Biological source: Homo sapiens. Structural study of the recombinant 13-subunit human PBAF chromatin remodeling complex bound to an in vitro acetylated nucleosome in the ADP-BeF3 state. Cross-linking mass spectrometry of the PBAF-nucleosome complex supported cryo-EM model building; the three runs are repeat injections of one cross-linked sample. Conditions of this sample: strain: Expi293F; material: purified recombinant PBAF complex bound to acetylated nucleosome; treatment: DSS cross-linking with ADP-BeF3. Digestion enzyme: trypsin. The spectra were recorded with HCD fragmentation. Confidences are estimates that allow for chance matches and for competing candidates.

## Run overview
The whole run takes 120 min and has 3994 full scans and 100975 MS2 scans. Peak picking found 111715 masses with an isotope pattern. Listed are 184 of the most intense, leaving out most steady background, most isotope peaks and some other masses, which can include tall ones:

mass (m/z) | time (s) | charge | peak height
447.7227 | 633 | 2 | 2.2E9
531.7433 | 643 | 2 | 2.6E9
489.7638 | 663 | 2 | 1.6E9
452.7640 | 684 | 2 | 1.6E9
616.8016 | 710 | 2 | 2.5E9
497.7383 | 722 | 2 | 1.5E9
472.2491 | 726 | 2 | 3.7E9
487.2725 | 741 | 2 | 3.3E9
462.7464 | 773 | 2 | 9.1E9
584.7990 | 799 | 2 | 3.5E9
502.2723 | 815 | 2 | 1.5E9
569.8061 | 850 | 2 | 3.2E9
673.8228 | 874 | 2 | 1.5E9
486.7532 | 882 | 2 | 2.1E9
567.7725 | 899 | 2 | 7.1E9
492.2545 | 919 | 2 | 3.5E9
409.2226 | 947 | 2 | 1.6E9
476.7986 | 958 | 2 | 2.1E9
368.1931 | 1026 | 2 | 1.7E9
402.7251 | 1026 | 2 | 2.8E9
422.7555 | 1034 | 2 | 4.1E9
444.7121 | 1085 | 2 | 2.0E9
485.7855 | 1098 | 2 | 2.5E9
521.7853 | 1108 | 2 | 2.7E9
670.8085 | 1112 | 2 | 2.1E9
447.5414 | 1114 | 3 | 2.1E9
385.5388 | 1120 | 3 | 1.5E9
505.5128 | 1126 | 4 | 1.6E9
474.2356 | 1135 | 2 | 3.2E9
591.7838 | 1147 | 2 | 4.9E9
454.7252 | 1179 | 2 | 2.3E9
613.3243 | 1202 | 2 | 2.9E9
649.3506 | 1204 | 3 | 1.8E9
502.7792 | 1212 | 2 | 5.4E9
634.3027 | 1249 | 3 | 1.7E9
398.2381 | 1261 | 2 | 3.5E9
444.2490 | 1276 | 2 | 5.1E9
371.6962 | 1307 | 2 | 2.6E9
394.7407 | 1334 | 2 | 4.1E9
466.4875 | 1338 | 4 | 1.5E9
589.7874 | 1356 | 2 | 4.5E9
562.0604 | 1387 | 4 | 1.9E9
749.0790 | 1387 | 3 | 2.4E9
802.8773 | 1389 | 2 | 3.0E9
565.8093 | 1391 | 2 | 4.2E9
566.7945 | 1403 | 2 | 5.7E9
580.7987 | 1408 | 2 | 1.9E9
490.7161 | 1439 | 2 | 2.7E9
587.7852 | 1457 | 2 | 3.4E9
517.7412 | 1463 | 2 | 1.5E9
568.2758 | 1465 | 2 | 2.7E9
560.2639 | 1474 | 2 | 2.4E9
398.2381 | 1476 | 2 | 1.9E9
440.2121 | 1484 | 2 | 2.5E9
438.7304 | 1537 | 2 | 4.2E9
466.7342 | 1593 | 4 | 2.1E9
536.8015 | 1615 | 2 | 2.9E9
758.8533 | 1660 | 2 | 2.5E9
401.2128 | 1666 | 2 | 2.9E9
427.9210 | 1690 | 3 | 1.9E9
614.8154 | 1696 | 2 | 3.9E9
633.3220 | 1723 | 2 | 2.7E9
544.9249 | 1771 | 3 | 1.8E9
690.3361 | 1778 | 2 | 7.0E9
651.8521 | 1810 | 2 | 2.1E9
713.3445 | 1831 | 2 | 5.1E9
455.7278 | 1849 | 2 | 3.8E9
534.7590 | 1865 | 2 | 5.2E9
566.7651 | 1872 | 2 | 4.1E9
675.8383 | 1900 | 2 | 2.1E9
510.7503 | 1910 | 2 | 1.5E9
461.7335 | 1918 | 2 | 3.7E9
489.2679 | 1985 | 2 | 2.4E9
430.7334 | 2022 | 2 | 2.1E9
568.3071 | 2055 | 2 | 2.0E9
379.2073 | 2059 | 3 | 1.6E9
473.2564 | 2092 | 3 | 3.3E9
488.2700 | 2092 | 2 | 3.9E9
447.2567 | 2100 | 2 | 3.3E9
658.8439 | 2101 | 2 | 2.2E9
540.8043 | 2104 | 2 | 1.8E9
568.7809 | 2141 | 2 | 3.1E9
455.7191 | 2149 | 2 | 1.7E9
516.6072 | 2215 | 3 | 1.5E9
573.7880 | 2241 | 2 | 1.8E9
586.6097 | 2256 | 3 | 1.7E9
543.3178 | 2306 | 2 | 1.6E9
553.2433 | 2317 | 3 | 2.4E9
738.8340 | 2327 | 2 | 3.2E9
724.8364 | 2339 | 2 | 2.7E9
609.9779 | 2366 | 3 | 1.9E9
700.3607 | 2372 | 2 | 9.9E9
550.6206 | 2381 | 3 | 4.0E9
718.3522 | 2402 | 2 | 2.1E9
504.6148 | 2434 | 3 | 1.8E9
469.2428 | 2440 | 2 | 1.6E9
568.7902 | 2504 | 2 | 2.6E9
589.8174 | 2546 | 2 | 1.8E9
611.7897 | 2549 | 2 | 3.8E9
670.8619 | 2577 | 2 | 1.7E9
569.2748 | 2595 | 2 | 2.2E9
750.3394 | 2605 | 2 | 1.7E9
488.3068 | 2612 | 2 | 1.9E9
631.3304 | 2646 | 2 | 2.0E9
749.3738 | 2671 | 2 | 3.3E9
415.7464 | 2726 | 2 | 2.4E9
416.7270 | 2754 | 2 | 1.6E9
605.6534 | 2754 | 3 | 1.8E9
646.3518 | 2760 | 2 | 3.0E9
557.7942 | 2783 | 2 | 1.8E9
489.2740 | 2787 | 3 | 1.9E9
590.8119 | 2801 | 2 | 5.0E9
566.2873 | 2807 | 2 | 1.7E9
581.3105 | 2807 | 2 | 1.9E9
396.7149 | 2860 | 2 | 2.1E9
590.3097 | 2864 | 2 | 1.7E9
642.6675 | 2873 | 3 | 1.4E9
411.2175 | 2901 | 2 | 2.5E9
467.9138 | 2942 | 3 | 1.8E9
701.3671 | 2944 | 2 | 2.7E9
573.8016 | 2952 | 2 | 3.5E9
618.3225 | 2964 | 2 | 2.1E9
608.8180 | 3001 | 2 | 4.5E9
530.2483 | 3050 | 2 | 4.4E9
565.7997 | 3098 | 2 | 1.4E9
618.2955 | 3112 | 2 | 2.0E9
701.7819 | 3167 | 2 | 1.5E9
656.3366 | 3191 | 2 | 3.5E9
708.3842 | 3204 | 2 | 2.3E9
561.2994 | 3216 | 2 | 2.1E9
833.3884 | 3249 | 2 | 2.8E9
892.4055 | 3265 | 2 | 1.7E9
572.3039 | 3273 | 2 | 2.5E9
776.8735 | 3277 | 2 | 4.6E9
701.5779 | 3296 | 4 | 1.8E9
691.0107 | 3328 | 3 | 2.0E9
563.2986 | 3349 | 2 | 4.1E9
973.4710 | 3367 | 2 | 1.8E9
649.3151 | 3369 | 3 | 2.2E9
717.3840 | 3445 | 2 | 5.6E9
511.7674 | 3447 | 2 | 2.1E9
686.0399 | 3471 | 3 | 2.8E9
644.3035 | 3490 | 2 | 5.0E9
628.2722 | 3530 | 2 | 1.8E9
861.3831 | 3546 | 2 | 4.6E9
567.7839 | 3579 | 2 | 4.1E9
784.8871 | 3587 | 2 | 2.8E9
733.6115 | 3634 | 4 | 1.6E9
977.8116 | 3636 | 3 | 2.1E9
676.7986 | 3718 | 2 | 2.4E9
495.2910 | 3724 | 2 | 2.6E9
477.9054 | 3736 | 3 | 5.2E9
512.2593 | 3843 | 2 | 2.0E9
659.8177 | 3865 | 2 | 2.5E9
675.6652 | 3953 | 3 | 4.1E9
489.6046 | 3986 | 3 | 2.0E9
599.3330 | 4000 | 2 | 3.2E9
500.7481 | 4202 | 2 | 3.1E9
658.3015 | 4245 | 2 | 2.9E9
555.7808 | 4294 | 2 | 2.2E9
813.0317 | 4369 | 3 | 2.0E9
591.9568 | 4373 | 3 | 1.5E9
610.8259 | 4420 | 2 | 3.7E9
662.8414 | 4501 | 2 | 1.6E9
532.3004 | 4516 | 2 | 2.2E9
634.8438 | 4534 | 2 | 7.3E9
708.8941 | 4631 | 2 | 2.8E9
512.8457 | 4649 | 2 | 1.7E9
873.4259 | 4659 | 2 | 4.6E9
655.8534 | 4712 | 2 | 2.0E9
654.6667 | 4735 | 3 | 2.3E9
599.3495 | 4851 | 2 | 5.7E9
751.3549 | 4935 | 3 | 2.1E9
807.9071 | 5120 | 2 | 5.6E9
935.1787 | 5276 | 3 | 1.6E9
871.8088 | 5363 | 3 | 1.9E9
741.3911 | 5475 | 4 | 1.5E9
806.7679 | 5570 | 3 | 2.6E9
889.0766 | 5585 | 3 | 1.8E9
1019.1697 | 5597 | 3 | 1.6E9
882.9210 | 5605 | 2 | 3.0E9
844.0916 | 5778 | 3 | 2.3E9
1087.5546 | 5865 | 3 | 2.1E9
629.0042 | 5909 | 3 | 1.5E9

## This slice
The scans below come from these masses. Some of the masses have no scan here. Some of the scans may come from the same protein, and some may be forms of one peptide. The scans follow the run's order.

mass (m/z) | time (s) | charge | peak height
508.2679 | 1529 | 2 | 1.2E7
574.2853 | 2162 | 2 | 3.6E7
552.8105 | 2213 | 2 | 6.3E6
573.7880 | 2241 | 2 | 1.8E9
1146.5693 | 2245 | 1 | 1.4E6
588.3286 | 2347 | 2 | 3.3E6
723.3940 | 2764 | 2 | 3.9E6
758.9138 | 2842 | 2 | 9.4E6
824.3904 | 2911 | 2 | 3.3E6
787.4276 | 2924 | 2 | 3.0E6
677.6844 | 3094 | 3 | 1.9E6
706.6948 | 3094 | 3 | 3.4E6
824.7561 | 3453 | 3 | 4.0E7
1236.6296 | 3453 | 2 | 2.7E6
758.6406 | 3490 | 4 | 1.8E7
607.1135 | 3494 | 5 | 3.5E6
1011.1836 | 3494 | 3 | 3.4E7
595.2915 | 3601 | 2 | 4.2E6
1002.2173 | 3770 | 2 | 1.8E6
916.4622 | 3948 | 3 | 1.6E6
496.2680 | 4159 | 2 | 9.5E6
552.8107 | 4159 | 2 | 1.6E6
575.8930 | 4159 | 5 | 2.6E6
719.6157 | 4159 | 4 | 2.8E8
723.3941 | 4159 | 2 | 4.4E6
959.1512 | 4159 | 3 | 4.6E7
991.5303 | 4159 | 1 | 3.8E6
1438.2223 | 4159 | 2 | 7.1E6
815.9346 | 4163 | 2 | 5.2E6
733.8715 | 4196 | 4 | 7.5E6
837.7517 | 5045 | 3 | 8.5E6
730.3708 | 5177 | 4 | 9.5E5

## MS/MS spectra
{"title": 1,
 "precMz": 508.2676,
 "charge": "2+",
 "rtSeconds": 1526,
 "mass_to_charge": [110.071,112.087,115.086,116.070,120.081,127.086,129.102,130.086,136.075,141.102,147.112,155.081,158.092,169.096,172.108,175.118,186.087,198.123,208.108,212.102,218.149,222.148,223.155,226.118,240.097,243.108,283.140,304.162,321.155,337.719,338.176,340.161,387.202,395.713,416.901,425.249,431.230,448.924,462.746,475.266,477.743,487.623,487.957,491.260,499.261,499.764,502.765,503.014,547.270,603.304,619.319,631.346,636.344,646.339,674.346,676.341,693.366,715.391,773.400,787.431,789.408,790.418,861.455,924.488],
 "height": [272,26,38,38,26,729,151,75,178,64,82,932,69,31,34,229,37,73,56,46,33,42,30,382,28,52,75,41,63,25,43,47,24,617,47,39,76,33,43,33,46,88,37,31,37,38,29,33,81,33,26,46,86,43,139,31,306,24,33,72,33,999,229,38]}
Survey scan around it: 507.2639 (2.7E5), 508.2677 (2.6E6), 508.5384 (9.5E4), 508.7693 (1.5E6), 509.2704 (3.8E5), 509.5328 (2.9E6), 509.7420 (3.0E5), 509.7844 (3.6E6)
Rank 1: GPAPGQGLYR, 0.99
Protein: SWI/SNF-related matrix-associated actin-dependent regulator of chromatin subfamily D member 1 (SMARCD1, Q96GM5)
Explained peaks:
790.418 → y7
155.081 → b2
127.086 → a2
395.713 → y7^2
226.118 → b3
693.366 → y6
175.118 → y1
861.455 → y8
136.075 → imm. Y
636.344 → y5
431.230 → y8^2
283.140 → PGQ internal
198.123 → a3
158.092 → y1-NH3
141.102 → PA-CO internal
321.155 → y2-NH3
208.108 → b3-H2O
243.108 → GQG internal
340.161 → PGQG internal
499.764 → precursor-H2O^2 iso1
186.087 → GQ internal
499.261 → precursor-H2O^2
491.260 → y4-NH3
169.096 → PA internal
676.341 → y6-NH3
619.319 → y5-NH3
112.087 → imm. R-NH3
387.202 → y7-NH3^2

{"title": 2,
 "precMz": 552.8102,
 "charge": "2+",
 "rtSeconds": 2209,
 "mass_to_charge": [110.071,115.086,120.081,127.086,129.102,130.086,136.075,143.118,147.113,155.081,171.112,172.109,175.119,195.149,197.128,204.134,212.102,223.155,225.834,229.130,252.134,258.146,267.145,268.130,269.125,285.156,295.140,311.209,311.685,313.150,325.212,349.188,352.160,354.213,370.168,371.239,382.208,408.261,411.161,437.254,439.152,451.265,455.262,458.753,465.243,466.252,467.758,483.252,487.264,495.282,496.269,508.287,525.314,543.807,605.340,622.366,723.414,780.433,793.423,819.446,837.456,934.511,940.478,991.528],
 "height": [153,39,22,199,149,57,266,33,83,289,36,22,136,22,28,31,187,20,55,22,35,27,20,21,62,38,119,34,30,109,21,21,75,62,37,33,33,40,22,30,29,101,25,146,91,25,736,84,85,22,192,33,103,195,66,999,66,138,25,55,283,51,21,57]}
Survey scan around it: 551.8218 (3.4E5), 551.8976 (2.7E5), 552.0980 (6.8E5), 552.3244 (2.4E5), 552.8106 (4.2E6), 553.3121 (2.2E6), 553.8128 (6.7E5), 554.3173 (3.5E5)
Rank 1: LGPGGTPGPPVR, 0.99
Protein: SWI/SNF-related matrix-associated actin-dependent regulator of chromatin subfamily D member 1 (SMARCD1, Q96GM5)
Explained peaks:
622.366 → y6
467.758 → y10^2
155.081 → GP internal
837.456 → y9
127.086 → GP-CO internal
543.807 → precursor-H2O^2
496.269 → y11^2
212.102 → GPG internal
458.753 → y10-H2O^2
780.433 → y8
175.119 → y1
313.150 → PGGT internal
525.314 → y5
451.265 → y4-NH3
465.243 → b6-H2O
487.264 → y11-H2O^2
483.252 → b6
605.340 → y6-NH3
723.414 → y7
354.213 → y3-NH3
269.125 → GPGG internal
991.528 → y11
819.446 → y9-H2O
934.511 → y10
171.112 → b2
252.134 → PGP internal
143.118 → a2
382.208 → b5
508.287 → y5-NH3
371.239 → y3
311.685 → y6^2
197.128 → PV internal
455.262 → a6
349.188 → PGPP internal

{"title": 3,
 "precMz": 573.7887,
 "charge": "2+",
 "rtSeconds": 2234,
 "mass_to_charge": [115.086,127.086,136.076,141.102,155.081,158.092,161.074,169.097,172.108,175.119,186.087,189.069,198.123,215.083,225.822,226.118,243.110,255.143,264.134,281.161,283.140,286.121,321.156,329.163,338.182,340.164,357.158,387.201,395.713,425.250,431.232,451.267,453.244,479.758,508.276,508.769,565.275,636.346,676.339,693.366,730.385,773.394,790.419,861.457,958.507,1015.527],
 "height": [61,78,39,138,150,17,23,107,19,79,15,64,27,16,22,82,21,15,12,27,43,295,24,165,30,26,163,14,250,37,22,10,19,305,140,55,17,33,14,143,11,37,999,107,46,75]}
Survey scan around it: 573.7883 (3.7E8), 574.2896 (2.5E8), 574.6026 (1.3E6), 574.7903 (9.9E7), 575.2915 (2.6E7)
Compared with scan 1, this peptide measures about 131.04 Da heavier. Shared peaks include that scan's y1, y5, y6, y7, y7^2, y8 and y8^2. Moved by the same mass: that scan's b2 to 286.121 (b3 here), b3 to 357.158 (b4 here).
Rank 1: MGPAPGQGLYR, 0.99
Protein: SWI/SNF-related matrix-associated actin-dependent regulator of chromatin subfamily D member 1 (SMARCD1, Q96GM5)
Explained peaks:
790.419 → y7
479.758 → y9^2
286.121 → b3
395.713 → y7^2
329.163 → a4
357.158 → b4
155.081 → GP internal
693.366 → y6
141.102 → PA-CO internal
861.457 → y8
169.097 → PA internal
226.118 → GPA internal
175.119 → y1
127.086 → GP-CO internal
1015.527 → y10
189.069 → b2
958.507 → y9
283.140 → PGQ internal
136.076 → imm. Y
773.394 → y7-NH3
636.346 → y5
338.182 → y2
321.156 → y2-NH3
161.074 → a2
431.232 → y8^2
243.110 → GQG internal
453.244 → PGQGL internal
158.092 → y1-NH3
565.275 → precursor-NH3^2
186.087 → GQ internal
387.201 → y7-NH3^2
676.339 → y6-NH3
451.267 → y3

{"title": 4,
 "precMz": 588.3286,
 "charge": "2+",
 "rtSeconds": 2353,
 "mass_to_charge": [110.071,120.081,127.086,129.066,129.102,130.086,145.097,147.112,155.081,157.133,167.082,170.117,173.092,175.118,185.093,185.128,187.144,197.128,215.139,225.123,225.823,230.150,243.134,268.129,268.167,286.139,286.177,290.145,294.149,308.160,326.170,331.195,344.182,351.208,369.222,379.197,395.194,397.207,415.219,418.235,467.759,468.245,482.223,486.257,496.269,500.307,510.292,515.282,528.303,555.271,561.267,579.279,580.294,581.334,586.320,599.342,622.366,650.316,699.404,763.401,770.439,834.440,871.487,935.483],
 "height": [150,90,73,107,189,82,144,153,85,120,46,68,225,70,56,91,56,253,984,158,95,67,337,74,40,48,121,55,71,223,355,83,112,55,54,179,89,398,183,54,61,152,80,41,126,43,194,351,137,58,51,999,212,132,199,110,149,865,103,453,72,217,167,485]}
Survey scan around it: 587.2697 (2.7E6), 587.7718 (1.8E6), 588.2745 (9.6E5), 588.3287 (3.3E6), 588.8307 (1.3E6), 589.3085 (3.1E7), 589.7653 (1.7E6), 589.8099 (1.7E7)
Relative to scan 2, the neutral mass is about 71.04 Da heavier. Shared peaks include scan 2's y1, y6, y10^2 and y11^2.
Rank 1: ALGPGGTPGPPVR, 0.60
Protein: SWI/SNF-related matrix-associated actin-dependent regulator of chromatin subfamily D member 1 (SMARCD1, Q96GM5), if the peptide is right
Explained peaks:
763.401 → y8-NH3
622.366 → y6
496.269 → y11^2
157.133 → a2
185.128 → b2
175.118 → y1
467.759 → y10^2

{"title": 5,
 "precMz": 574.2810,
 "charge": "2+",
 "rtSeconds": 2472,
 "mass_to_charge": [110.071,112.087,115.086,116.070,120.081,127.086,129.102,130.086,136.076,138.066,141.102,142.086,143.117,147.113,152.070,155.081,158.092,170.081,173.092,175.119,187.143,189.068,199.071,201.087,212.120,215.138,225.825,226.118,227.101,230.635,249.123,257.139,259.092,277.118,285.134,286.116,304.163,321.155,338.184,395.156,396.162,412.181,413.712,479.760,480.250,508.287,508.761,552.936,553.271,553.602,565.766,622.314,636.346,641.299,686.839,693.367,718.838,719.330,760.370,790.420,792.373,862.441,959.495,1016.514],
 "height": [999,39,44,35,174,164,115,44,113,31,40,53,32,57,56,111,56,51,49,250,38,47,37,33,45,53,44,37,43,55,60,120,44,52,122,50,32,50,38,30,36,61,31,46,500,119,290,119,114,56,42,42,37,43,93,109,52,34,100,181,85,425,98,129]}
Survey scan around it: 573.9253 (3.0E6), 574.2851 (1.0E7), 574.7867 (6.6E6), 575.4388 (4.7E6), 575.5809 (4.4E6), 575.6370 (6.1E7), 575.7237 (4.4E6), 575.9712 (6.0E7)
Rank 1: unknown

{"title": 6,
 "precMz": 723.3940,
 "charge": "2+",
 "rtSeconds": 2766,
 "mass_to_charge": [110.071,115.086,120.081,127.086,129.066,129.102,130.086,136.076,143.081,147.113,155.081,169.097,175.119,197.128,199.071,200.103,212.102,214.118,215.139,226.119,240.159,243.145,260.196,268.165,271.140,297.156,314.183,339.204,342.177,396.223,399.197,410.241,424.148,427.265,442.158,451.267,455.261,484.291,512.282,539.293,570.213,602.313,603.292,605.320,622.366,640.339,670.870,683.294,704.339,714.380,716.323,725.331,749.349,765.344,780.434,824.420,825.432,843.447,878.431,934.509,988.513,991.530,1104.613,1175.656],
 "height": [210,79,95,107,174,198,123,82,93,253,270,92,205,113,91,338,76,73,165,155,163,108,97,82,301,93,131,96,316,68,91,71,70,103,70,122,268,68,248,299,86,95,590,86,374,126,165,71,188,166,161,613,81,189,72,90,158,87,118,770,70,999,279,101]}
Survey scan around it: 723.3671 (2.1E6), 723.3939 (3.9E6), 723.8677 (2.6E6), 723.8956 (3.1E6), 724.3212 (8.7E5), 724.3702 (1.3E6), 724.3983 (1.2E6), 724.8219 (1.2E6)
Compared with scan 2, this peptide measures about 341.17 Da heavier. The peaks in common include that scan's y1, y6, y8, y10 and y11. Moved by the same mass: scan 2's b2 to 512.282 (b7 here), b6 to 824.420 (b11 here).
Rank 1: GAAAALGPGGTPGPPVR, 0.99
Protein: SWI/SNF-related matrix-associated actin-dependent regulator of chromatin subfamily D member 1 (SMARCD1, Q96GM5)
Explained peaks:
991.530 → y11
934.509 → y10
622.366 → y6
200.103 → b3
342.177 → b5
271.140 → b4
1104.613 → y12
155.081 → GP internal
455.261 → b6
512.282 → b7
175.119 → y1
129.066 → b2
314.183 → a5
451.267 → y4-NH3
197.128 → PV internal
243.145 → a4
127.086 → GP-CO internal
427.265 → a6
1175.656 → y13
339.204 → ALGP internal
143.081 → AA internal
824.420 → b11
268.165 → LGP internal
115.086 → AA-CO internal
212.102 → GPG internal
214.118 → AAA internal
780.434 → y8

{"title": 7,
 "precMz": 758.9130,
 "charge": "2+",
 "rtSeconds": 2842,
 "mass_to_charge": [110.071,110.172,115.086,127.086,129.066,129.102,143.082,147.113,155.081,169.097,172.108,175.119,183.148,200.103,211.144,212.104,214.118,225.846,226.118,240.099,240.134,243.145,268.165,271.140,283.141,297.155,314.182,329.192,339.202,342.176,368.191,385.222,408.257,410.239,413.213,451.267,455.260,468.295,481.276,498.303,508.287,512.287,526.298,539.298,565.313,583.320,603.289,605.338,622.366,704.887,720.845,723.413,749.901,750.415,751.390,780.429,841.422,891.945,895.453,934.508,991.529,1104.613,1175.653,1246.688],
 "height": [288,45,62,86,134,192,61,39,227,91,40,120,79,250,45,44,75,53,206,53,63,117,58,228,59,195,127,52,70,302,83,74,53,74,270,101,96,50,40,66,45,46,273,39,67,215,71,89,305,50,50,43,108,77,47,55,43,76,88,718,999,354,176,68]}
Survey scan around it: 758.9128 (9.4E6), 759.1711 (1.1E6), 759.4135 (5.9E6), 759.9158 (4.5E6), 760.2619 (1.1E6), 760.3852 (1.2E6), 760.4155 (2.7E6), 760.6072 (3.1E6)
Relative to scan 6, the neutral mass is about 71.04 Da heavier. The peaks in common include scan 6's y1, y6, y8, y10, y11, y12 and y13. Moved by the same mass: that scan's b2 to 200.103 (b3 here), b3 to 271.140 (b4 here), b4 to 342.176 (b5 here), b5 to 413.213 (b6 here), b6 to 526.298 (b7 here).
Rank 1: AGAAAALGPGGTPGPPVR, 0.99
Protein: SWI/SNF-related matrix-associated actin-dependent regulator of chromatin subfamily D member 1 (SMARCD1, Q96GM5)
Explained peaks:
991.529 → y11
934.508 → y10
1104.613 → y12
622.366 → y6
342.176 → b5
526.298 → b7
413.213 → b6
200.103 → b3
271.140 → b4
155.081 → GP internal
583.320 → b8
1175.653 → y13
129.066 → b2
314.182 → a5
175.119 → y1
243.145 → a4
749.901 → precursor-H2O^2
451.267 → y4-NH3
605.338 → y6-NH3
895.453 → b12
127.086 → GP-CO internal
214.118 → AAA internal
339.202 → ALGP internal
1246.688 → y14
565.313 → b8-H2O
498.303 → a7
115.086 → AA-CO internal
143.082 → AA internal
268.165 → LGP internal
780.429 → y8
468.295 → y4
508.287 → b7-H2O
212.104 → GPG internal
723.413 → y7
172.108 → a3

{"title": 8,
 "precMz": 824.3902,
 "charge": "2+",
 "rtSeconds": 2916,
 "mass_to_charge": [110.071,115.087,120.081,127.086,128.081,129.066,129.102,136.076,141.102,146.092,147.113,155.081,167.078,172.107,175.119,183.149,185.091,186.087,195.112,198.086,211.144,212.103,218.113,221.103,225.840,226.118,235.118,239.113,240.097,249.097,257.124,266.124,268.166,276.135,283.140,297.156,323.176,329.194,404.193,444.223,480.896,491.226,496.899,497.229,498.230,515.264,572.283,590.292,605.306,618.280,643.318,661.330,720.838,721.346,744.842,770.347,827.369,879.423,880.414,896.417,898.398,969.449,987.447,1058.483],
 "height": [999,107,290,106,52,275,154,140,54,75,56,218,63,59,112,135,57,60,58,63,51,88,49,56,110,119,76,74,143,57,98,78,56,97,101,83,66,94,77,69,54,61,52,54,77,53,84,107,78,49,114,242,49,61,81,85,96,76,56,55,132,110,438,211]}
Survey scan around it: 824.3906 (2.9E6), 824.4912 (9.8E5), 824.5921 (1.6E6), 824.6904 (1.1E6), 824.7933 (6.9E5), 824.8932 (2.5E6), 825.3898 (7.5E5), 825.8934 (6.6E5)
Rank 1: AGFQSVAPSGGAGASGGAGAA, 0.90
Protein: SWI/SNF-related matrix-associated actin-dependent regulator of chromatin subfamily D member 1 (SMARCD1, Q96GM5)
Explained peaks:
987.447 → y14
120.081 → imm. F
129.066 → b2
661.330 → b7
1058.483 → y15
643.318 → b7-H2O
590.292 → b6
257.124 → GAGA internal
276.135 → b3
572.283 → b6-H2O
404.193 → b4
491.226 → b5
186.087 → GGA internal
268.166 → VAP internal
618.280 → y9
218.113 → y3

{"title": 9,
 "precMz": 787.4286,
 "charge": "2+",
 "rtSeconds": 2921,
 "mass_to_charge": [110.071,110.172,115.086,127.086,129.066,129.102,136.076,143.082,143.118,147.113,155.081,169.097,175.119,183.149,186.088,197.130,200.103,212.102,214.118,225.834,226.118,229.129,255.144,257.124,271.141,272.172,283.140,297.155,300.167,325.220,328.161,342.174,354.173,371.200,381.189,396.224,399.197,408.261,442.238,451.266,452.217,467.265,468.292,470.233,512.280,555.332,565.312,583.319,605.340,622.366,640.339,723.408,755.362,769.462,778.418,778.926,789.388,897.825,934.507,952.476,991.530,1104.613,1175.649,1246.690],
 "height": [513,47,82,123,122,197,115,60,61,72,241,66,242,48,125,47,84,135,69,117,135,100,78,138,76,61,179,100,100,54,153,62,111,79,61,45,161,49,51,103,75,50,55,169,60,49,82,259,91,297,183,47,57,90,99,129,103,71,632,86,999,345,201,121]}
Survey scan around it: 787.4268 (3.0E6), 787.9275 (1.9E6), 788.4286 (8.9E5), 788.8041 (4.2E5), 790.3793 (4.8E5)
Compared with scan 7, this peptide measures about 57.03 Da heavier. Shared peaks include that scan's y4, y6, y7, y10, y11, y12, y13 and y14. Moved by the same mass: that scan's b6 to 470.233 (b7 here), b7 to 583.319 (b8 here), b8 to 640.339 (b9 here), b12 to 952.476 (b13 here).
Rank 1: GAGAAAALGPGGTPGPPVR, 0.90
Protein: SWI/SNF-related matrix-associated actin-dependent regulator of chromatin subfamily D member 1 (SMARCD1, Q96GM5)
Explained peaks:
991.530 → y11
934.507 → y10
1104.613 → y12
622.366 → y6
583.319 → b8
175.119 → y1
155.081 → GP internal
1175.649 → y13
640.339 → b9
470.233 → b7
399.197 → b6
328.161 → b5
257.124 → b4
212.102 → GPG internal
778.926 → precursor-H2O^2 iso1
186.088 → b3
127.086 → GP-CO internal
129.066 → b2
1246.690 → y14
451.266 → y4-NH3
229.129 → a4
300.167 → a5
778.418 → precursor-H2O^2
605.340 → y6-NH3
952.476 → b13
200.103 → AGA internal
565.312 → b8-H2O
115.086 → AA-CO internal
371.200 → a6
271.141 → AGAA internal
214.118 → AAA internal
381.189 → b6-H2O
143.082 → AA internal
468.292 → y4
442.238 → a7
723.408 → y7
197.130 → PV internal

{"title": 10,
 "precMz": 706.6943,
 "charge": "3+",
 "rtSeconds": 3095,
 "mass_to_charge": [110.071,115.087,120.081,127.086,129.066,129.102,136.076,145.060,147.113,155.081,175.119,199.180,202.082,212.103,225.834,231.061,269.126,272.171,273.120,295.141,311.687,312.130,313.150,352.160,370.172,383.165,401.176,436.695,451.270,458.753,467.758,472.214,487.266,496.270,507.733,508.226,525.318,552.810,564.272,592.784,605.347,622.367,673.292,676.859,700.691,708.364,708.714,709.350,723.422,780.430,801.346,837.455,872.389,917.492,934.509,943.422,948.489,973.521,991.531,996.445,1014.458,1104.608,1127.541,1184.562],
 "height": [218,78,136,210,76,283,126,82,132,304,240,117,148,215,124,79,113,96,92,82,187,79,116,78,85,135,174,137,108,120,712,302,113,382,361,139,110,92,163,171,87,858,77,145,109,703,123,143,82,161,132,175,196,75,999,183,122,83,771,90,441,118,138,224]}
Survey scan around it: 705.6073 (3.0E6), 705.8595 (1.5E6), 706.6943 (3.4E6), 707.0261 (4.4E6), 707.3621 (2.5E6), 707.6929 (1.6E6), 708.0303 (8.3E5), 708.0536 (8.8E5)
Relative to scan 9, the neutral mass is about 544.22 Da heavier. Shared peaks include that scan's y1, y6, y7, y10, y11 and y12. Shifted by that mass: scan 9's b2 to 673.292 (b10 here), b4 to 801.346 (b12 here), b5 to 872.389 (b13 here), b6 to 943.422 (b14 here), b7 to 1014.458 (b15 here).
Rank 1: SGGAGASGGAGAAAALGPGGTPGPPVR, 0.99
Protein: SWI/SNF-related matrix-associated actin-dependent regulator of chromatin subfamily D member 1 (SMARCD1, Q96GM5)
Explained peaks:
934.509 → y10
622.367 → y6
991.531 → y11
467.758 → y10^2
1014.458 → b15
496.270 → y11^2
155.081 → GP internal
175.119 → y1
1184.562 → b17
212.103 → GPG internal
127.086 → GP-CO internal
872.389 → b13
311.687 → y6^2
943.422 → b14
837.455 → y9
401.176 → b6
780.430 → y8
202.082 → b3
1127.541 → b16
383.165 → b6-H2O
801.346 → b12
458.753 → y10-H2O^2
1104.608 → y12
313.150 → PGGT internal
487.266 → y11-H2O^2
269.126 → GPGG internal
525.318 → y5
700.691 → precursor-H2O^3
451.270 → y4-NH3
273.120 → b4
552.810 → y12^2
996.445 → b15-H2O
605.347 → y6-NH3
973.521 → y11-H2O
723.422 → y7
145.060 → b2
312.130 → b5-H2O
673.292 → b10
129.066 → GA internal
917.492 → y10-NH3

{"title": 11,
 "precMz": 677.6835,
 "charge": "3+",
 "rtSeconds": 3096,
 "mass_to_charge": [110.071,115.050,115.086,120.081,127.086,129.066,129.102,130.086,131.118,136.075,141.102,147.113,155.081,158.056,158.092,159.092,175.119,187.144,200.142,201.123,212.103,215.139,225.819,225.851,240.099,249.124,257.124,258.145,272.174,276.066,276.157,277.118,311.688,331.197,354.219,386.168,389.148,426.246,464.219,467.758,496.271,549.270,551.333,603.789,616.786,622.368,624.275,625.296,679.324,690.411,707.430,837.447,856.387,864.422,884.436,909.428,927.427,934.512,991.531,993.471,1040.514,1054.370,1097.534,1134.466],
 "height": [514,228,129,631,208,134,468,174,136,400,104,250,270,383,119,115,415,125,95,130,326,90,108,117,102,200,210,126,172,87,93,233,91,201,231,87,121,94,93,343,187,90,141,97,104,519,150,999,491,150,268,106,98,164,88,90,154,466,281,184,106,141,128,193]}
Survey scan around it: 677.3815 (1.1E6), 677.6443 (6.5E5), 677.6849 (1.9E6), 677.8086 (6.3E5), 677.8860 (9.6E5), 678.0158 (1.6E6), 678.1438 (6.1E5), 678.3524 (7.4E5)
Against scan 10, this peptide measures about 87.03 Da lighter. Recurring here: scan 10's y1, y6, y6^2, y9, y10, y10^2, y11 and y11^2. Shifted by that mass: scan 10's b3 to 115.050 (b2 here), b14 to 856.387 (b13 here), b15 to 927.427 (b14 here), b16 to 1040.514 (b15 here), b17 to 1097.534 (b16 here).
Rank 1: GGAGASGGAGAAAALGPGGTPGPPVR, 0.90
Protein: SWI/SNF-related matrix-associated actin-dependent regulator of chromatin subfamily D member 1 (SMARCD1, Q96GM5)
Explained peaks:
622.368 → y6
934.512 → y10
175.119 → y1
467.758 → y10^2
212.103 → GPG internal
991.531 → y11
354.219 → y3-NH3
115.050 → b2
257.124 → GAGA internal
496.271 → y11^2
927.427 → b14
1097.534 → b16
158.092 → a3
837.447 → y9
1040.514 → b15
856.387 → b13
311.688 → y6^2
909.428 → b14-H2O

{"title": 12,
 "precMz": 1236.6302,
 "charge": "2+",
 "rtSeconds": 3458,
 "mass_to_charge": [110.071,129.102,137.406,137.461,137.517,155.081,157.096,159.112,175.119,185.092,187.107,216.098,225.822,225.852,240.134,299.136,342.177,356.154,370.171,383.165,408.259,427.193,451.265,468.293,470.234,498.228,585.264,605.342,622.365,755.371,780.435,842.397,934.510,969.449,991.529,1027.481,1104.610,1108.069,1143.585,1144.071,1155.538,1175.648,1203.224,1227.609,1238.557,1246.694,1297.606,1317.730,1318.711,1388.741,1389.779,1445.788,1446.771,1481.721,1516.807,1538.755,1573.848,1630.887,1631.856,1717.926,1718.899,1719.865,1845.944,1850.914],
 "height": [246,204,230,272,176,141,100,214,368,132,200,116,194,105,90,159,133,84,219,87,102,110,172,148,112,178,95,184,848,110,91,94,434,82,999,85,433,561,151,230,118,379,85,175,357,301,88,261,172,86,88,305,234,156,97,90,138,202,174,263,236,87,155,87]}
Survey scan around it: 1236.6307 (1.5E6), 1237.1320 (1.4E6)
Relative to scan 10, this peptide measures about 354.18 Da heavier. Recurring here: that scan's y1, y6, y8, y10, y11 and y12. Moved by the same mass: scan 10's b6 to 755.371 (b10 here), b10 to 1027.481 (b14 here), b12 to 1155.538 (b16 here), b14 to 1297.606 (b18 here), b16 to 1481.721 (b20 here).
Rank 1: SVAPSGGAGASGGAGAAAALGPGGTPGPPVR, 0.99
Protein: SWI/SNF-related matrix-associated actin-dependent regulator of chromatin subfamily D member 1 (SMARCD1, Q96GM5)
Explained peaks:
991.529 → y11
622.365 → y6
1108.069 → y28^2
934.510 → y10
1104.610 → y12
1175.648 → y13
175.119 → y1
1445.788 → y17
1246.694 → y14
1717.926 → y21
1317.730 → y15
370.171 → PSGGA internal
159.112 → a2
1630.887 → y20
187.107 → b2
605.342 → y6-NH3
1227.609 → precursor-H2O^2
451.265 → y4-NH3
299.136 → PSGG internal
1481.721 → b20
1845.944 → y23
1143.585 → y29^2
468.293 → y4
155.081 → GP internal
1573.848 → y19
185.092 → PS internal
1155.538 → b16
216.098 → GAS internal
427.193 → PSGGAG internal
755.371 → b10
157.096 → PS-CO internal
1516.807 → y18
842.397 → b11
780.435 → y8
1538.755 → b21
240.134 → b3-H2O
1297.606 → b18
1850.914 → b25
1388.741 → y16
1027.481 → b14

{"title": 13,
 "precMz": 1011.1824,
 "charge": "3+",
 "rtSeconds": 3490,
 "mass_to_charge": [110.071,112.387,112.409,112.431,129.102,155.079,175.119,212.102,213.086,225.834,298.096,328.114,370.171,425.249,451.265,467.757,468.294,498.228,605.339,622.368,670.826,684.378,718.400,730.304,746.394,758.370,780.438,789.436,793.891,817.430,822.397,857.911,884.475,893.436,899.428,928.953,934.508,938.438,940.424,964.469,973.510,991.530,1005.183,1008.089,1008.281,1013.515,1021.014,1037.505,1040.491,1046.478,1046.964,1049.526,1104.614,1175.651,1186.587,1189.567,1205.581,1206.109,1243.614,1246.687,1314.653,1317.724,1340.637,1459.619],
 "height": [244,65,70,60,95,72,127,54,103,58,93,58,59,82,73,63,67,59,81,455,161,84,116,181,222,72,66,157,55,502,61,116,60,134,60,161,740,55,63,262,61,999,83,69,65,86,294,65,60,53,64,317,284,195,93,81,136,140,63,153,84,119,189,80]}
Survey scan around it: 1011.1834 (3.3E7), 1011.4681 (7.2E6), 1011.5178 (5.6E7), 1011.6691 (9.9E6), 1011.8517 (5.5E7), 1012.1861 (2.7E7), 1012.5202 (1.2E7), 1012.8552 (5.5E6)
Against scan 12, this peptide measures about 559.28 Da heavier. Recurring here: that scan's y6, y8, y10, y11, y12, y13, y14 and y15. Shifted by that mass: that scan's b2 to 746.394 (b7 here), b10 to 1314.653 (b15 here).
Rank 1: RAGFQSVAPSGGAGASGGAGAAAALGPGGTPGPPVR, 0.99
Protein: SWI/SNF-related matrix-associated actin-dependent regulator of chromatin subfamily D member 1 (SMARCD1, Q96GM5)
Explained peaks:
991.530 → y11
934.508 → y10
817.430 → b8
622.368 → y6
1049.526 → b26^2
1021.014 → b25^2
1104.614 → y12
964.469 → b24^2
746.394 → b7
1175.651 → y13
928.953 → b23^2
789.436 → a8
1246.687 → y14
893.436 → b22^2
175.119 → y1
1317.724 → y15
718.400 → a7
857.911 → b21^2
1186.587 → b13
1314.653 → b15
1005.183 → precursor-H2O^3
605.339 → y6-NH3
451.265 → y4-NH3
758.370 → b18^2
468.294 → y4
780.438 → y8
1243.614 → b14
467.757 → y10^2
973.510 → y11-H2O
822.397 → b20^2
370.171 → PSGGA internal
793.891 → b19^2
212.102 → GPG internal

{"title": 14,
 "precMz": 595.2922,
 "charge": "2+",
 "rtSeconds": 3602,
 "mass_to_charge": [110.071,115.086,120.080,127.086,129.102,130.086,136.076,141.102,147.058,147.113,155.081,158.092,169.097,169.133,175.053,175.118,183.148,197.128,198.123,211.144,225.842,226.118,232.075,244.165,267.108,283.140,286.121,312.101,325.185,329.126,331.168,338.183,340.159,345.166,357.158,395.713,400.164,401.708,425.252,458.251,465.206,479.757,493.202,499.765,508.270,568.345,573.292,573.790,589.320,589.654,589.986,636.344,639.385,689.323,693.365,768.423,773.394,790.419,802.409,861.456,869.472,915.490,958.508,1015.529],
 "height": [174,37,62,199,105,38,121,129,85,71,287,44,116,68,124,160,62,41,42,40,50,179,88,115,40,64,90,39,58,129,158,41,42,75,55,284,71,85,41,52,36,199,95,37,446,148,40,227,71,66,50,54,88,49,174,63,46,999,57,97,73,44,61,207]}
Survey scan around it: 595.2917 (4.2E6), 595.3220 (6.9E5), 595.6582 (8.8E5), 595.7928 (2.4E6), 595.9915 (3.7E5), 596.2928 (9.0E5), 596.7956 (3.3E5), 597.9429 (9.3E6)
Against scan 3, the neutral mass is about 43.01 Da heavier. Shared peaks include that scan's y5, y6, y7, y7^2, y8, y9, y9^2 and y10. Moved by the same mass: scan 3's b2 to 232.075, b3 to 329.126, b4 to 400.164.
Rank 1: [Carbamyl]-MGPAPGQGLYR, 0.90
Protein: SWI/SNF-related matrix-associated actin-dependent regulator of chromatin subfamily D member 1 (SMARCD1, Q96GM5)
Explained peaks:
790.419 → y7
508.270 → y10^2
155.081 → GP internal
395.713 → y7^2
1015.529 → y10
127.086 → GP-CO internal
479.757 → y9^2
226.118 → GPA internal
693.365 → y6
175.118 → y1
141.102 → PA-CO internal
329.126 → b3
175.053 → b1
136.076 → imm. Y
169.097 → PA internal
861.456 → y8
232.075 → b2
147.058 → a1
400.164 → b4
283.140 → PGQ internal
958.508 → y9
636.344 → y5
773.394 → y7-NH3
158.092 → y1-NH3
340.159 → PGQG internal
338.183 → y2

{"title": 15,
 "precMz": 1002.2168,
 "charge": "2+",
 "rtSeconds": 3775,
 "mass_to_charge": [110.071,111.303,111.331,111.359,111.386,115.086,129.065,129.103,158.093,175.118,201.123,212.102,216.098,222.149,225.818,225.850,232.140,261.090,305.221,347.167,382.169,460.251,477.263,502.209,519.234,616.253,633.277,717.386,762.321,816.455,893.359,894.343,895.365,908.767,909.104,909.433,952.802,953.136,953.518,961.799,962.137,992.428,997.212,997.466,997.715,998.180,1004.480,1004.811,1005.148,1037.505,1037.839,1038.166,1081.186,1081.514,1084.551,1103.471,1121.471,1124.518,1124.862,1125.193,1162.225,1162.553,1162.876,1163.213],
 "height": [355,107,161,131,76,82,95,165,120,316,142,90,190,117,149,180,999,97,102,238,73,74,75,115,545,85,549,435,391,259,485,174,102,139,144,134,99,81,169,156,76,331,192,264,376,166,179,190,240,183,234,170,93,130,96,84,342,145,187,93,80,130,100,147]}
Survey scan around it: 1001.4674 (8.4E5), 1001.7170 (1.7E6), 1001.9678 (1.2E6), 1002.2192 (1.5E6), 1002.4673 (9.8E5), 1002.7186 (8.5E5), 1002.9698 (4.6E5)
Rank 1: no confident match

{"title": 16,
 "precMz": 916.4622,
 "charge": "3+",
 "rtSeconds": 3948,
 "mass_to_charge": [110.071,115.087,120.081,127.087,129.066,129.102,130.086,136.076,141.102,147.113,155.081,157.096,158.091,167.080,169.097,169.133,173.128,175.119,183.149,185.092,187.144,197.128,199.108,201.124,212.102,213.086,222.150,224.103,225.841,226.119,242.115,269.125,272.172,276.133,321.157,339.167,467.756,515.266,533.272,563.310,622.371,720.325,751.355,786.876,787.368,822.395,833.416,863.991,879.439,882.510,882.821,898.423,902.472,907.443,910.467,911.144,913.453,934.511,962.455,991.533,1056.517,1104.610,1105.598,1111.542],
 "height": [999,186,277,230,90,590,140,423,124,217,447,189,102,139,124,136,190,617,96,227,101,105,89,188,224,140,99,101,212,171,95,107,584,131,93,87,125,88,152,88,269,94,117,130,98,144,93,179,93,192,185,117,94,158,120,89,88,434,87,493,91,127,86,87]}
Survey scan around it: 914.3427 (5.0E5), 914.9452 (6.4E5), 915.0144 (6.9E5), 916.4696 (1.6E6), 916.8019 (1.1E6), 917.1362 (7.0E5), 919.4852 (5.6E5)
Compared with scan 12, the neutral mass is about 275.12 Da heavier. Recurring here: scan 12's y1, y6, y10, y11 and y12.
Rank 1: FQSVAPSGGAGASGGAGAAAALGPGGTPGPPVR, 0.60
Protein: SWI/SNF-related matrix-associated actin-dependent regulator of chromatin subfamily D member 1 (SMARCD1, Q96GM5), if the peptide is right
Explained peaks:
175.119 → y1
991.533 → y11
934.511 → y10
120.081 → imm. F
622.371 → y6
212.102 → GPG internal
533.272 → b5
276.133 → b2
1104.610 → y12
467.756 → y10^2
910.467 → precursor-H2O^3
269.125 → GPGG internal
158.091 → y1-NH3
224.103 → PSG-H2O internal
242.115 → PSG internal
515.266 → b5-H2O

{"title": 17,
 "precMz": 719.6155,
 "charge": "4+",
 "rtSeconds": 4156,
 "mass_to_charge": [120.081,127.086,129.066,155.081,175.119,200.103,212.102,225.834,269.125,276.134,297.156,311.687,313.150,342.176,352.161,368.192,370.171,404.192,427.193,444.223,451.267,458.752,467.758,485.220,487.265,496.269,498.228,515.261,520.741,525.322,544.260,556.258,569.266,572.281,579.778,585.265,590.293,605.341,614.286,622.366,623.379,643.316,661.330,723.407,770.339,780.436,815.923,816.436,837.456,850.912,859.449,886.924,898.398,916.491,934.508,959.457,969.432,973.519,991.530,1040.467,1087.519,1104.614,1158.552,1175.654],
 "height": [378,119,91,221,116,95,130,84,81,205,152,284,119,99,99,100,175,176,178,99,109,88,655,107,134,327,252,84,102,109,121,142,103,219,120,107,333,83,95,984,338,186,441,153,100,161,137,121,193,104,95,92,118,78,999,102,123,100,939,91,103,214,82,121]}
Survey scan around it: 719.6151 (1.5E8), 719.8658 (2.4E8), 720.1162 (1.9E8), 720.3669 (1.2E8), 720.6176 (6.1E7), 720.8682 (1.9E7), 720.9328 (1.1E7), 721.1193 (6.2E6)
Compared with scan 13, the neutral mass is about 156.09 Da lighter. The peaks in common include scan 13's y1, y6, y8, y10, y10^2, y11, y12 and y13. Shifted by that mass: that scan's b7 to 590.293 (b6 here), b8 to 661.330 (b7 here), b14 to 1087.519 (b13 here), b15 to 1158.552 (b14 here).
Rank 1: AGFQSVAPSGGAGASGGAGAAAALGPGGTPGPPVR, 0.99
Protein: SWI/SNF-related matrix-associated actin-dependent regulator of chromatin subfamily D member 1 (SMARCD1, Q96GM5)
Explained peaks:
934.508 → y10
622.366 → y6
991.530 → y11
467.758 → y10^2
661.330 → b7
120.081 → imm. F
590.293 → b6
496.269 → y11^2
311.687 → y6^2
155.081 → GP internal
572.281 → b6-H2O
1104.614 → y12
276.134 → b3
837.456 → y9
643.316 → b7-H2O
427.193 → PSGGAG internal
404.192 → b4
370.171 → PSGGA internal
780.436 → y8
723.407 → y7
487.265 → y11-H2O^2
212.102 → GPG internal
1175.654 → y13
313.150 → APSG internal
127.086 → GP-CO internal
175.119 → y1
451.267 → y4-NH3
1087.519 → b13
959.457 → b11
973.519 → y11-H2O
859.449 → y21^2
200.103 → AGA internal
129.066 → b2
458.752 → y10-H2O^2
605.341 → y6-NH3
1158.552 → b14
269.125 → GPGG internal
916.491 → y10-H2O

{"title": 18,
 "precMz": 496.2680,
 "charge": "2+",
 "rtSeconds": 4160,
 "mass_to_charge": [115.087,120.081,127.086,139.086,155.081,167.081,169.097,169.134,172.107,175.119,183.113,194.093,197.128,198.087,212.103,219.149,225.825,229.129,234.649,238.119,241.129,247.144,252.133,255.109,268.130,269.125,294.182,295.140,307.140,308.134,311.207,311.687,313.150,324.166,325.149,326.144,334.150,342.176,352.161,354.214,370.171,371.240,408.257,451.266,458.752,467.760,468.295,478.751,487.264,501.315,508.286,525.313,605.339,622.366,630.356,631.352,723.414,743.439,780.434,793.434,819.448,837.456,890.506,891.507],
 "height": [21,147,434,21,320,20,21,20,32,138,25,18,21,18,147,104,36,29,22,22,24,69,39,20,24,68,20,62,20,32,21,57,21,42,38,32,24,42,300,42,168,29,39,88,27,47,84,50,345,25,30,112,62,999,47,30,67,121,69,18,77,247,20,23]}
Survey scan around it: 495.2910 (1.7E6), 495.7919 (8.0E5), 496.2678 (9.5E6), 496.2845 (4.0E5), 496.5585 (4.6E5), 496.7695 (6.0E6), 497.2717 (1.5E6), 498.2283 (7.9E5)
Relative to scan 2, the neutral mass is about 113.08 Da lighter. Shared peaks include scan 2's y3, y5, y6, y6^2, y7, y8, y9 and y10^2. Moved by the same mass: scan 2's b5 to 269.125 (b4 here), b6 to 370.171 (b5 here).
Rank 1: GPGGTPGPPVR, 0.99
Protein: SWI/SNF-related matrix-associated actin-dependent regulator of chromatin subfamily D member 1 (SMARCD1, Q96GM5)
Explained peaks:
622.366 → y6
127.086 → a2
487.264 → precursor-H2O^2
155.081 → b2
352.161 → b5-H2O
837.456 → y9
370.171 → b5
212.103 → b3
175.119 → y1
525.313 → y5
451.266 → y4-NH3
468.295 → y4
819.448 → y9-H2O
780.434 → y8
269.125 → b4
723.414 → y7
605.339 → y6-NH3
311.687 → y6^2
467.760 → y10^2
342.176 → a5
354.214 → y3-NH3
252.133 → PGP internal
508.286 → y5-NH3
371.240 → y3
458.752 → y10-H2O^2
241.129 → a4
197.128 → PV internal
313.150 → PGGT internal
294.182 → PPV internal
169.134 → PV-CO internal
194.093 → b3-H2O

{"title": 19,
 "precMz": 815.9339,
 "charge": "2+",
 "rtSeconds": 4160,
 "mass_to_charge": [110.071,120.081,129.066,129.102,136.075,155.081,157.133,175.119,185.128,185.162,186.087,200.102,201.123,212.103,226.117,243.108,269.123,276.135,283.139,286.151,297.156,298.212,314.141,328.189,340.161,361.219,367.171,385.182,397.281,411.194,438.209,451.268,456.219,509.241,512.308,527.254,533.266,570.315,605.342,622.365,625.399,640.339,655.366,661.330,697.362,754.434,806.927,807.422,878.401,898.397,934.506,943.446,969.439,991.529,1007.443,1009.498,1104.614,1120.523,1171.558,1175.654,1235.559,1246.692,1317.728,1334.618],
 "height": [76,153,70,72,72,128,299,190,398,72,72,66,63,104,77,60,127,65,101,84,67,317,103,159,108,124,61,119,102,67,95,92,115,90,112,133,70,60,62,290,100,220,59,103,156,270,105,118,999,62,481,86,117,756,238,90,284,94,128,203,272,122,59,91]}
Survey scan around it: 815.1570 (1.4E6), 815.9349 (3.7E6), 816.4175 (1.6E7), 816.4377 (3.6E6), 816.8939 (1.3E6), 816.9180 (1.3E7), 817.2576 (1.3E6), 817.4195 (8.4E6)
Against scan 9, the neutral mass is about 57.01 Da heavier. Shared peaks include scan 9's y1, y6, y10, y11, y12, y13 and y14. Shifted by that mass: scan 9's b4 to 314.141 (b5 here), b6 to 456.219 (b7 here), b7 to 527.254 (b8 here), b8 to 640.339 (b9 here), b9 to 697.362 (b10 here).
Rank 1: GGAGAAAALGPGGTPGPPVR, 0.99
Protein: SWI/SNF-related matrix-associated actin-dependent regulator of chromatin subfamily D member 1 (SMARCD1, Q96GM5)
Explained peaks:
991.529 → y11
934.506 → y10
185.128 → AL internal
157.133 → AL-CO internal
622.365 → y6
1104.614 → y12
640.339 → b9
1175.654 → y13
175.119 → y1
697.362 → b10
527.254 → b8
155.081 → GP internal
269.123 → GPGG internal
1246.692 → y14
385.182 → b6
807.422 → precursor-NH3^2
456.219 → b7
806.927 → precursor-H2O^2
212.103 → GPG internal
314.141 → b5
438.209 → b7-H2O
451.268 → y4-NH3
509.241 → b8-H2O
1009.498 → b14
286.151 → a5
186.087 → b3
129.066 → GA internal
200.102 → AGA internal
605.342 → y6-NH3
367.171 → b6-H2O
243.108 → b4
1317.728 → y15

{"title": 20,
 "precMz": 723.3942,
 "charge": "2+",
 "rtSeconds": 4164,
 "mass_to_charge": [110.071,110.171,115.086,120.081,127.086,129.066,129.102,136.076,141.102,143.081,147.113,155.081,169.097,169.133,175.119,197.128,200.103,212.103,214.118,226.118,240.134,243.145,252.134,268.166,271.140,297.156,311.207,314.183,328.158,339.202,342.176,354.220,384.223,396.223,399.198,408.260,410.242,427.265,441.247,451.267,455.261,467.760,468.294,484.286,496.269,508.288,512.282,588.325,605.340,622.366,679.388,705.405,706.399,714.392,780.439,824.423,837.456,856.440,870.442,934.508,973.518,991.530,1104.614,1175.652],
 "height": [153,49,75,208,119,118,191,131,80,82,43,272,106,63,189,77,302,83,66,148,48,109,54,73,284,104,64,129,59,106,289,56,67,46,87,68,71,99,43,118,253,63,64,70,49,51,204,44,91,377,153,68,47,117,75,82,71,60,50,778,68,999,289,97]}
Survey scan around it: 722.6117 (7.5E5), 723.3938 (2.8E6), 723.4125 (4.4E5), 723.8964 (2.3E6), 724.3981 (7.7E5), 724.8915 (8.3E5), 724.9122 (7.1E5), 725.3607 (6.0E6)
The same precursor as scan 6, but 23 min later. The peaks in common include scan 6's b11, y1, y6, y8, y10, y11, y12 and y13.
Rank 1: GAAAALGPGGTPGPPVR, 0.99
Protein: SWI/SNF-related matrix-associated actin-dependent regulator of chromatin subfamily D member 1 (SMARCD1, Q96GM5)
Explained peaks:
991.530 → y11
934.508 → y10
622.366 → y6
200.103 → b3
342.176 → b5
1104.614 → y12
271.140 → b4
155.081 → GP internal
455.261 → b6
512.282 → b7
175.119 → y1
314.183 → a5
127.086 → GP-CO internal
129.066 → b2
451.267 → y4-NH3
714.392 → precursor-H2O^2
243.145 → a4
339.202 → ALGP internal
427.265 → a6
1175.652 → y13
605.340 → y6-NH3
212.103 → GPG internal
824.423 → b11
143.081 → AA internal
197.128 → PV internal
780.439 → y8
115.086 → AA-CO internal
268.166 → LGP internal
837.456 → y9
484.286 → a7
705.405 → y7-H2O
973.518 → y11-H2O
214.118 → AAA internal
468.294 → y4
169.133 → PV-CO internal
467.760 → y10^2
252.134 → PGP internal
508.288 → y5-NH3
496.269 → y11^2
588.325 → y13^2

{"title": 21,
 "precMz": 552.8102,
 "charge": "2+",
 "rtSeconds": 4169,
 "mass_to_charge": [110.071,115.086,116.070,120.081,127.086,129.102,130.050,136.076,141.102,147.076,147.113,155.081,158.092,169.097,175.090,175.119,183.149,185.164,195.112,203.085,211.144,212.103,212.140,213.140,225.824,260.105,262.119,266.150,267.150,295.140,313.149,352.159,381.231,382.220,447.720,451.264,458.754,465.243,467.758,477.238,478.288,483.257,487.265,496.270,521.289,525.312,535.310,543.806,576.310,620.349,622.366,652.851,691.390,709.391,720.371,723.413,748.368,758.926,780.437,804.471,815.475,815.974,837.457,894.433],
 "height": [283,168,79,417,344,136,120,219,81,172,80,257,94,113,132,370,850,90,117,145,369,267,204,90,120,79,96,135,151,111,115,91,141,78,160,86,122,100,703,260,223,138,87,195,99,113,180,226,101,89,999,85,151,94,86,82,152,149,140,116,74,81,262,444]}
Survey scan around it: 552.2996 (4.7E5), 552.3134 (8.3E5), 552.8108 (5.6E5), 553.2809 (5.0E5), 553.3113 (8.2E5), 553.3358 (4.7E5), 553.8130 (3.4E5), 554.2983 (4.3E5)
Same precursor as scan 2, but 33 min later. The peaks in common include that scan's y1, y5, y6, y7, y8, y9, y10^2 and y11^2.
Rank 1: LGPGGTPGPPVR, 0.99
Protein: SWI/SNF-related matrix-associated actin-dependent regulator of chromatin subfamily D member 1 (SMARCD1, Q96GM5)
Explained peaks:
622.366 → y6
467.758 → y10^2
175.119 → y1
212.103 → GPG internal
837.457 → y9
543.806 → precursor-H2O^2
496.270 → y11^2
780.437 → y8
483.257 → b6
458.754 → y10-H2O^2
313.149 → PGGT internal
525.312 → y5
465.243 → b6-H2O
158.092 → y1-NH3
487.265 → y11-H2O^2
451.264 → y4-NH3
723.413 → y7

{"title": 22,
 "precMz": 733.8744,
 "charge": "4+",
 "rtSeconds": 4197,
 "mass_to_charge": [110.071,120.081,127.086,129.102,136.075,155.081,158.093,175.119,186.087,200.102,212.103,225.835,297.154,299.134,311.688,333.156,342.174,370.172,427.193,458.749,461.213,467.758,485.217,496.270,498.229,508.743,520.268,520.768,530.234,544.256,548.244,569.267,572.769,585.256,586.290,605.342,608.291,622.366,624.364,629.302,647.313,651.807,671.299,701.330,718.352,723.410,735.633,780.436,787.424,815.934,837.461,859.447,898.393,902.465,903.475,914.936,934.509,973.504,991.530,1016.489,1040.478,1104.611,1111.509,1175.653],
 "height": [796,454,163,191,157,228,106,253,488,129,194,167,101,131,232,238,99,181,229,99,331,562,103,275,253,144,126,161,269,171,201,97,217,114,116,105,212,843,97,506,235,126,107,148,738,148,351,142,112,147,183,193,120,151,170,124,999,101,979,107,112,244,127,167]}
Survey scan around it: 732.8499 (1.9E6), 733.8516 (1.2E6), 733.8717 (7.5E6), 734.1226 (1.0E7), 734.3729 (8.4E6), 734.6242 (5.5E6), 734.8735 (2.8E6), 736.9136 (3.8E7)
Rank 1: [Carbamidomethyl]-AGFQSVAPSGGAGASGGAGAAAALGPGGTPGPPVR, 0.35
Protein: SWI/SNF-related matrix-associated actin-dependent regulator of chromatin subfamily D member 1 (SMARCD1, Q96GM5), if the peptide is right
Explained peaks:
934.509 → y10
991.530 → y11
622.366 → y6
718.352 → b7
467.758 → y10^2
629.302 → b6-H2O
186.087 → b2
120.081 → imm. F
461.213 → b4
496.270 → y11^2
530.234 → b5-H2O
175.119 → y1
1104.611 → y12
333.156 → b3
647.313 → b6
311.688 → y6^2
427.193 → PSGGAG internal
155.081 → GP internal
548.244 → b5
212.103 → GPG internal
859.447 → y21^2
837.461 → y9
370.172 → PSGGA internal
1175.653 → y13
127.086 → GP-CO internal
701.330 → b7-NH3
723.410 → y7
815.934 → y20^2
780.436 → y8
299.134 → PSGG internal
200.102 → AGA internal
787.424 → y19^2
158.093 → a2
605.342 → y6-NH3
458.749 → y10-H2O^2

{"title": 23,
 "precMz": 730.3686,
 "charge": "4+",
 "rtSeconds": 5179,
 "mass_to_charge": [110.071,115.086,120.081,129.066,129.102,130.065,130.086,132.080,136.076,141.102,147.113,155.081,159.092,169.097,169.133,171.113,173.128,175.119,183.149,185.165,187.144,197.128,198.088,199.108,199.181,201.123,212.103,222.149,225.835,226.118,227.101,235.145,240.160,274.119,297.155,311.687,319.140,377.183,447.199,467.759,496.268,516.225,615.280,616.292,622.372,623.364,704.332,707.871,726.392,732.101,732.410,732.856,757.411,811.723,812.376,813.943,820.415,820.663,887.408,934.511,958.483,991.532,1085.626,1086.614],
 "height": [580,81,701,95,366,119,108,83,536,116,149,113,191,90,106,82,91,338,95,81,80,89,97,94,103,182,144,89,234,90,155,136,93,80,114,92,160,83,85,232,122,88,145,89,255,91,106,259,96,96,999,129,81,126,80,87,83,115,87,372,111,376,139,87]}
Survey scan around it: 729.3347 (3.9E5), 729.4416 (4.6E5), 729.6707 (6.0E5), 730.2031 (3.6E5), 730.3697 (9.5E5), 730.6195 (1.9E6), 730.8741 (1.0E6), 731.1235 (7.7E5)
Rank 1: [Carbamyl]-AGFQSVAPSGGAGASGGAGAAAALGPGGTPGPPVR, 0.30
Protein: SWI/SNF-related matrix-associated actin-dependent regulator of chromatin subfamily D member 1 (SMARCD1, Q96GM5), if the peptide is right
Explained peaks:
120.081 → imm. F
991.532 → y11
934.511 → y10
175.119 → y1
622.372 → y6
467.759 → y10^2
319.140 → b3
212.103 → GPG internal
496.268 → y11^2
704.332 → b7
311.687 → y6^2
516.225 → b5-H2O
1086.614 → y12-H2O
447.199 → b4

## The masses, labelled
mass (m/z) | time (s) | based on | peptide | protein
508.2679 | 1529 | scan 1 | GPAPGQGLYR | SMARCD1
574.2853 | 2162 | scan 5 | not assigned | -
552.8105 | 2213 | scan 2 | LGPGGTPGPPVR | SMARCD1
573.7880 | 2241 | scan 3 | MGPAPGQGLYR | SMARCD1
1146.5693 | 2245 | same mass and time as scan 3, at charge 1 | MGPAPGQGLYR | SMARCD1
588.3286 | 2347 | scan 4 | ALGPGGTPGPPVR (uncertain) | SMARCD1, if the peptide is right
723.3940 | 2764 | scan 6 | GAAAALGPGGTPGPPVR | SMARCD1
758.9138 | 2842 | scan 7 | AGAAAALGPGGTPGPPVR | SMARCD1
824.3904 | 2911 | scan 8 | AGFQSVAPSGGAGASGGAGAA | SMARCD1
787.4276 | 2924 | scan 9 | GAGAAAALGPGGTPGPPVR | SMARCD1
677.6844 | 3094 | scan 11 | GGAGASGGAGAAAALGPGGTPGPPVR | SMARCD1
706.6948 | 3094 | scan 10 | SGGAGASGGAGAAAALGPGGTPGPPVR | SMARCD1
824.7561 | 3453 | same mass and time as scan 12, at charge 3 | SVAPSGGAGASGGAGAAAALGPGGTPGPPVR | SMARCD1
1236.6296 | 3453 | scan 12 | SVAPSGGAGASGGAGAAAALGPGGTPGPPVR | SMARCD1
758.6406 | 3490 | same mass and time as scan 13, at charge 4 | RAGFQSVAPSGGAGASGGAGAAAALGPGGTPGPPVR | SMARCD1
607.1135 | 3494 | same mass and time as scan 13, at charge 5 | RAGFQSVAPSGGAGASGGAGAAAALGPGGTPGPPVR | SMARCD1
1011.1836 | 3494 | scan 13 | RAGFQSVAPSGGAGASGGAGAAAALGPGGTPGPPVR | SMARCD1
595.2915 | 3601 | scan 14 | [Carbamyl]-MGPAPGQGLYR | SMARCD1
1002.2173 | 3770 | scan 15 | not assigned | -
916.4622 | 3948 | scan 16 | FQSVAPSGGAGASGGAGAAAALGPGGTPGPPVR (uncertain) | SMARCD1, if the peptide is right
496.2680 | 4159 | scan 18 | GPGGTPGPPVR | SMARCD1
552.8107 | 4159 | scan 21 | LGPGGTPGPPVR | SMARCD1
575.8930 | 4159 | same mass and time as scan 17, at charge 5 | AGFQSVAPSGGAGASGGAGAAAALGPGGTPGPPVR | SMARCD1
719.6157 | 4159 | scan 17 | AGFQSVAPSGGAGASGGAGAAAALGPGGTPGPPVR | SMARCD1
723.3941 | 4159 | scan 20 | GAAAALGPGGTPGPPVR | SMARCD1
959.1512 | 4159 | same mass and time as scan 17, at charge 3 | AGFQSVAPSGGAGASGGAGAAAALGPGGTPGPPVR | SMARCD1
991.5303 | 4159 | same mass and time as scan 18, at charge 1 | GPGGTPGPPVR | SMARCD1
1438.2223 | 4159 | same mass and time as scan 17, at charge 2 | AGFQSVAPSGGAGASGGAGAAAALGPGGTPGPPVR | SMARCD1
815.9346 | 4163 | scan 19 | GGAGAAAALGPGGTPGPPVR | SMARCD1
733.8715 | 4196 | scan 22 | [Carbamidomethyl]-AGFQSVAPSGGAGASGGAGAAAALGPGGTPGPPVR (only a guess) | SMARCD1, if the peptide is right
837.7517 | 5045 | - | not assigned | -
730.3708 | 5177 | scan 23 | [Carbamyl]-AGFQSVAPSGGAGASGGAGAAAALGPGGTPGPPVR (only a guess) | SMARCD1, if the peptide is right

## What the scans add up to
- Scans 1, 2, 3, 6, 7, 8, 9, 10, 11, 12, 13, 14, 17, 18, 19, 20 and 21: 14 peptides of SWI/SNF-related matrix-associated actin-dependent regulator of chromatin subfamily D member 1 (SMARCD1, Q96GM5). These scans cover residues 4-50 of its 515 residues. Scans 4, 16, 22 and 23 may belong here too.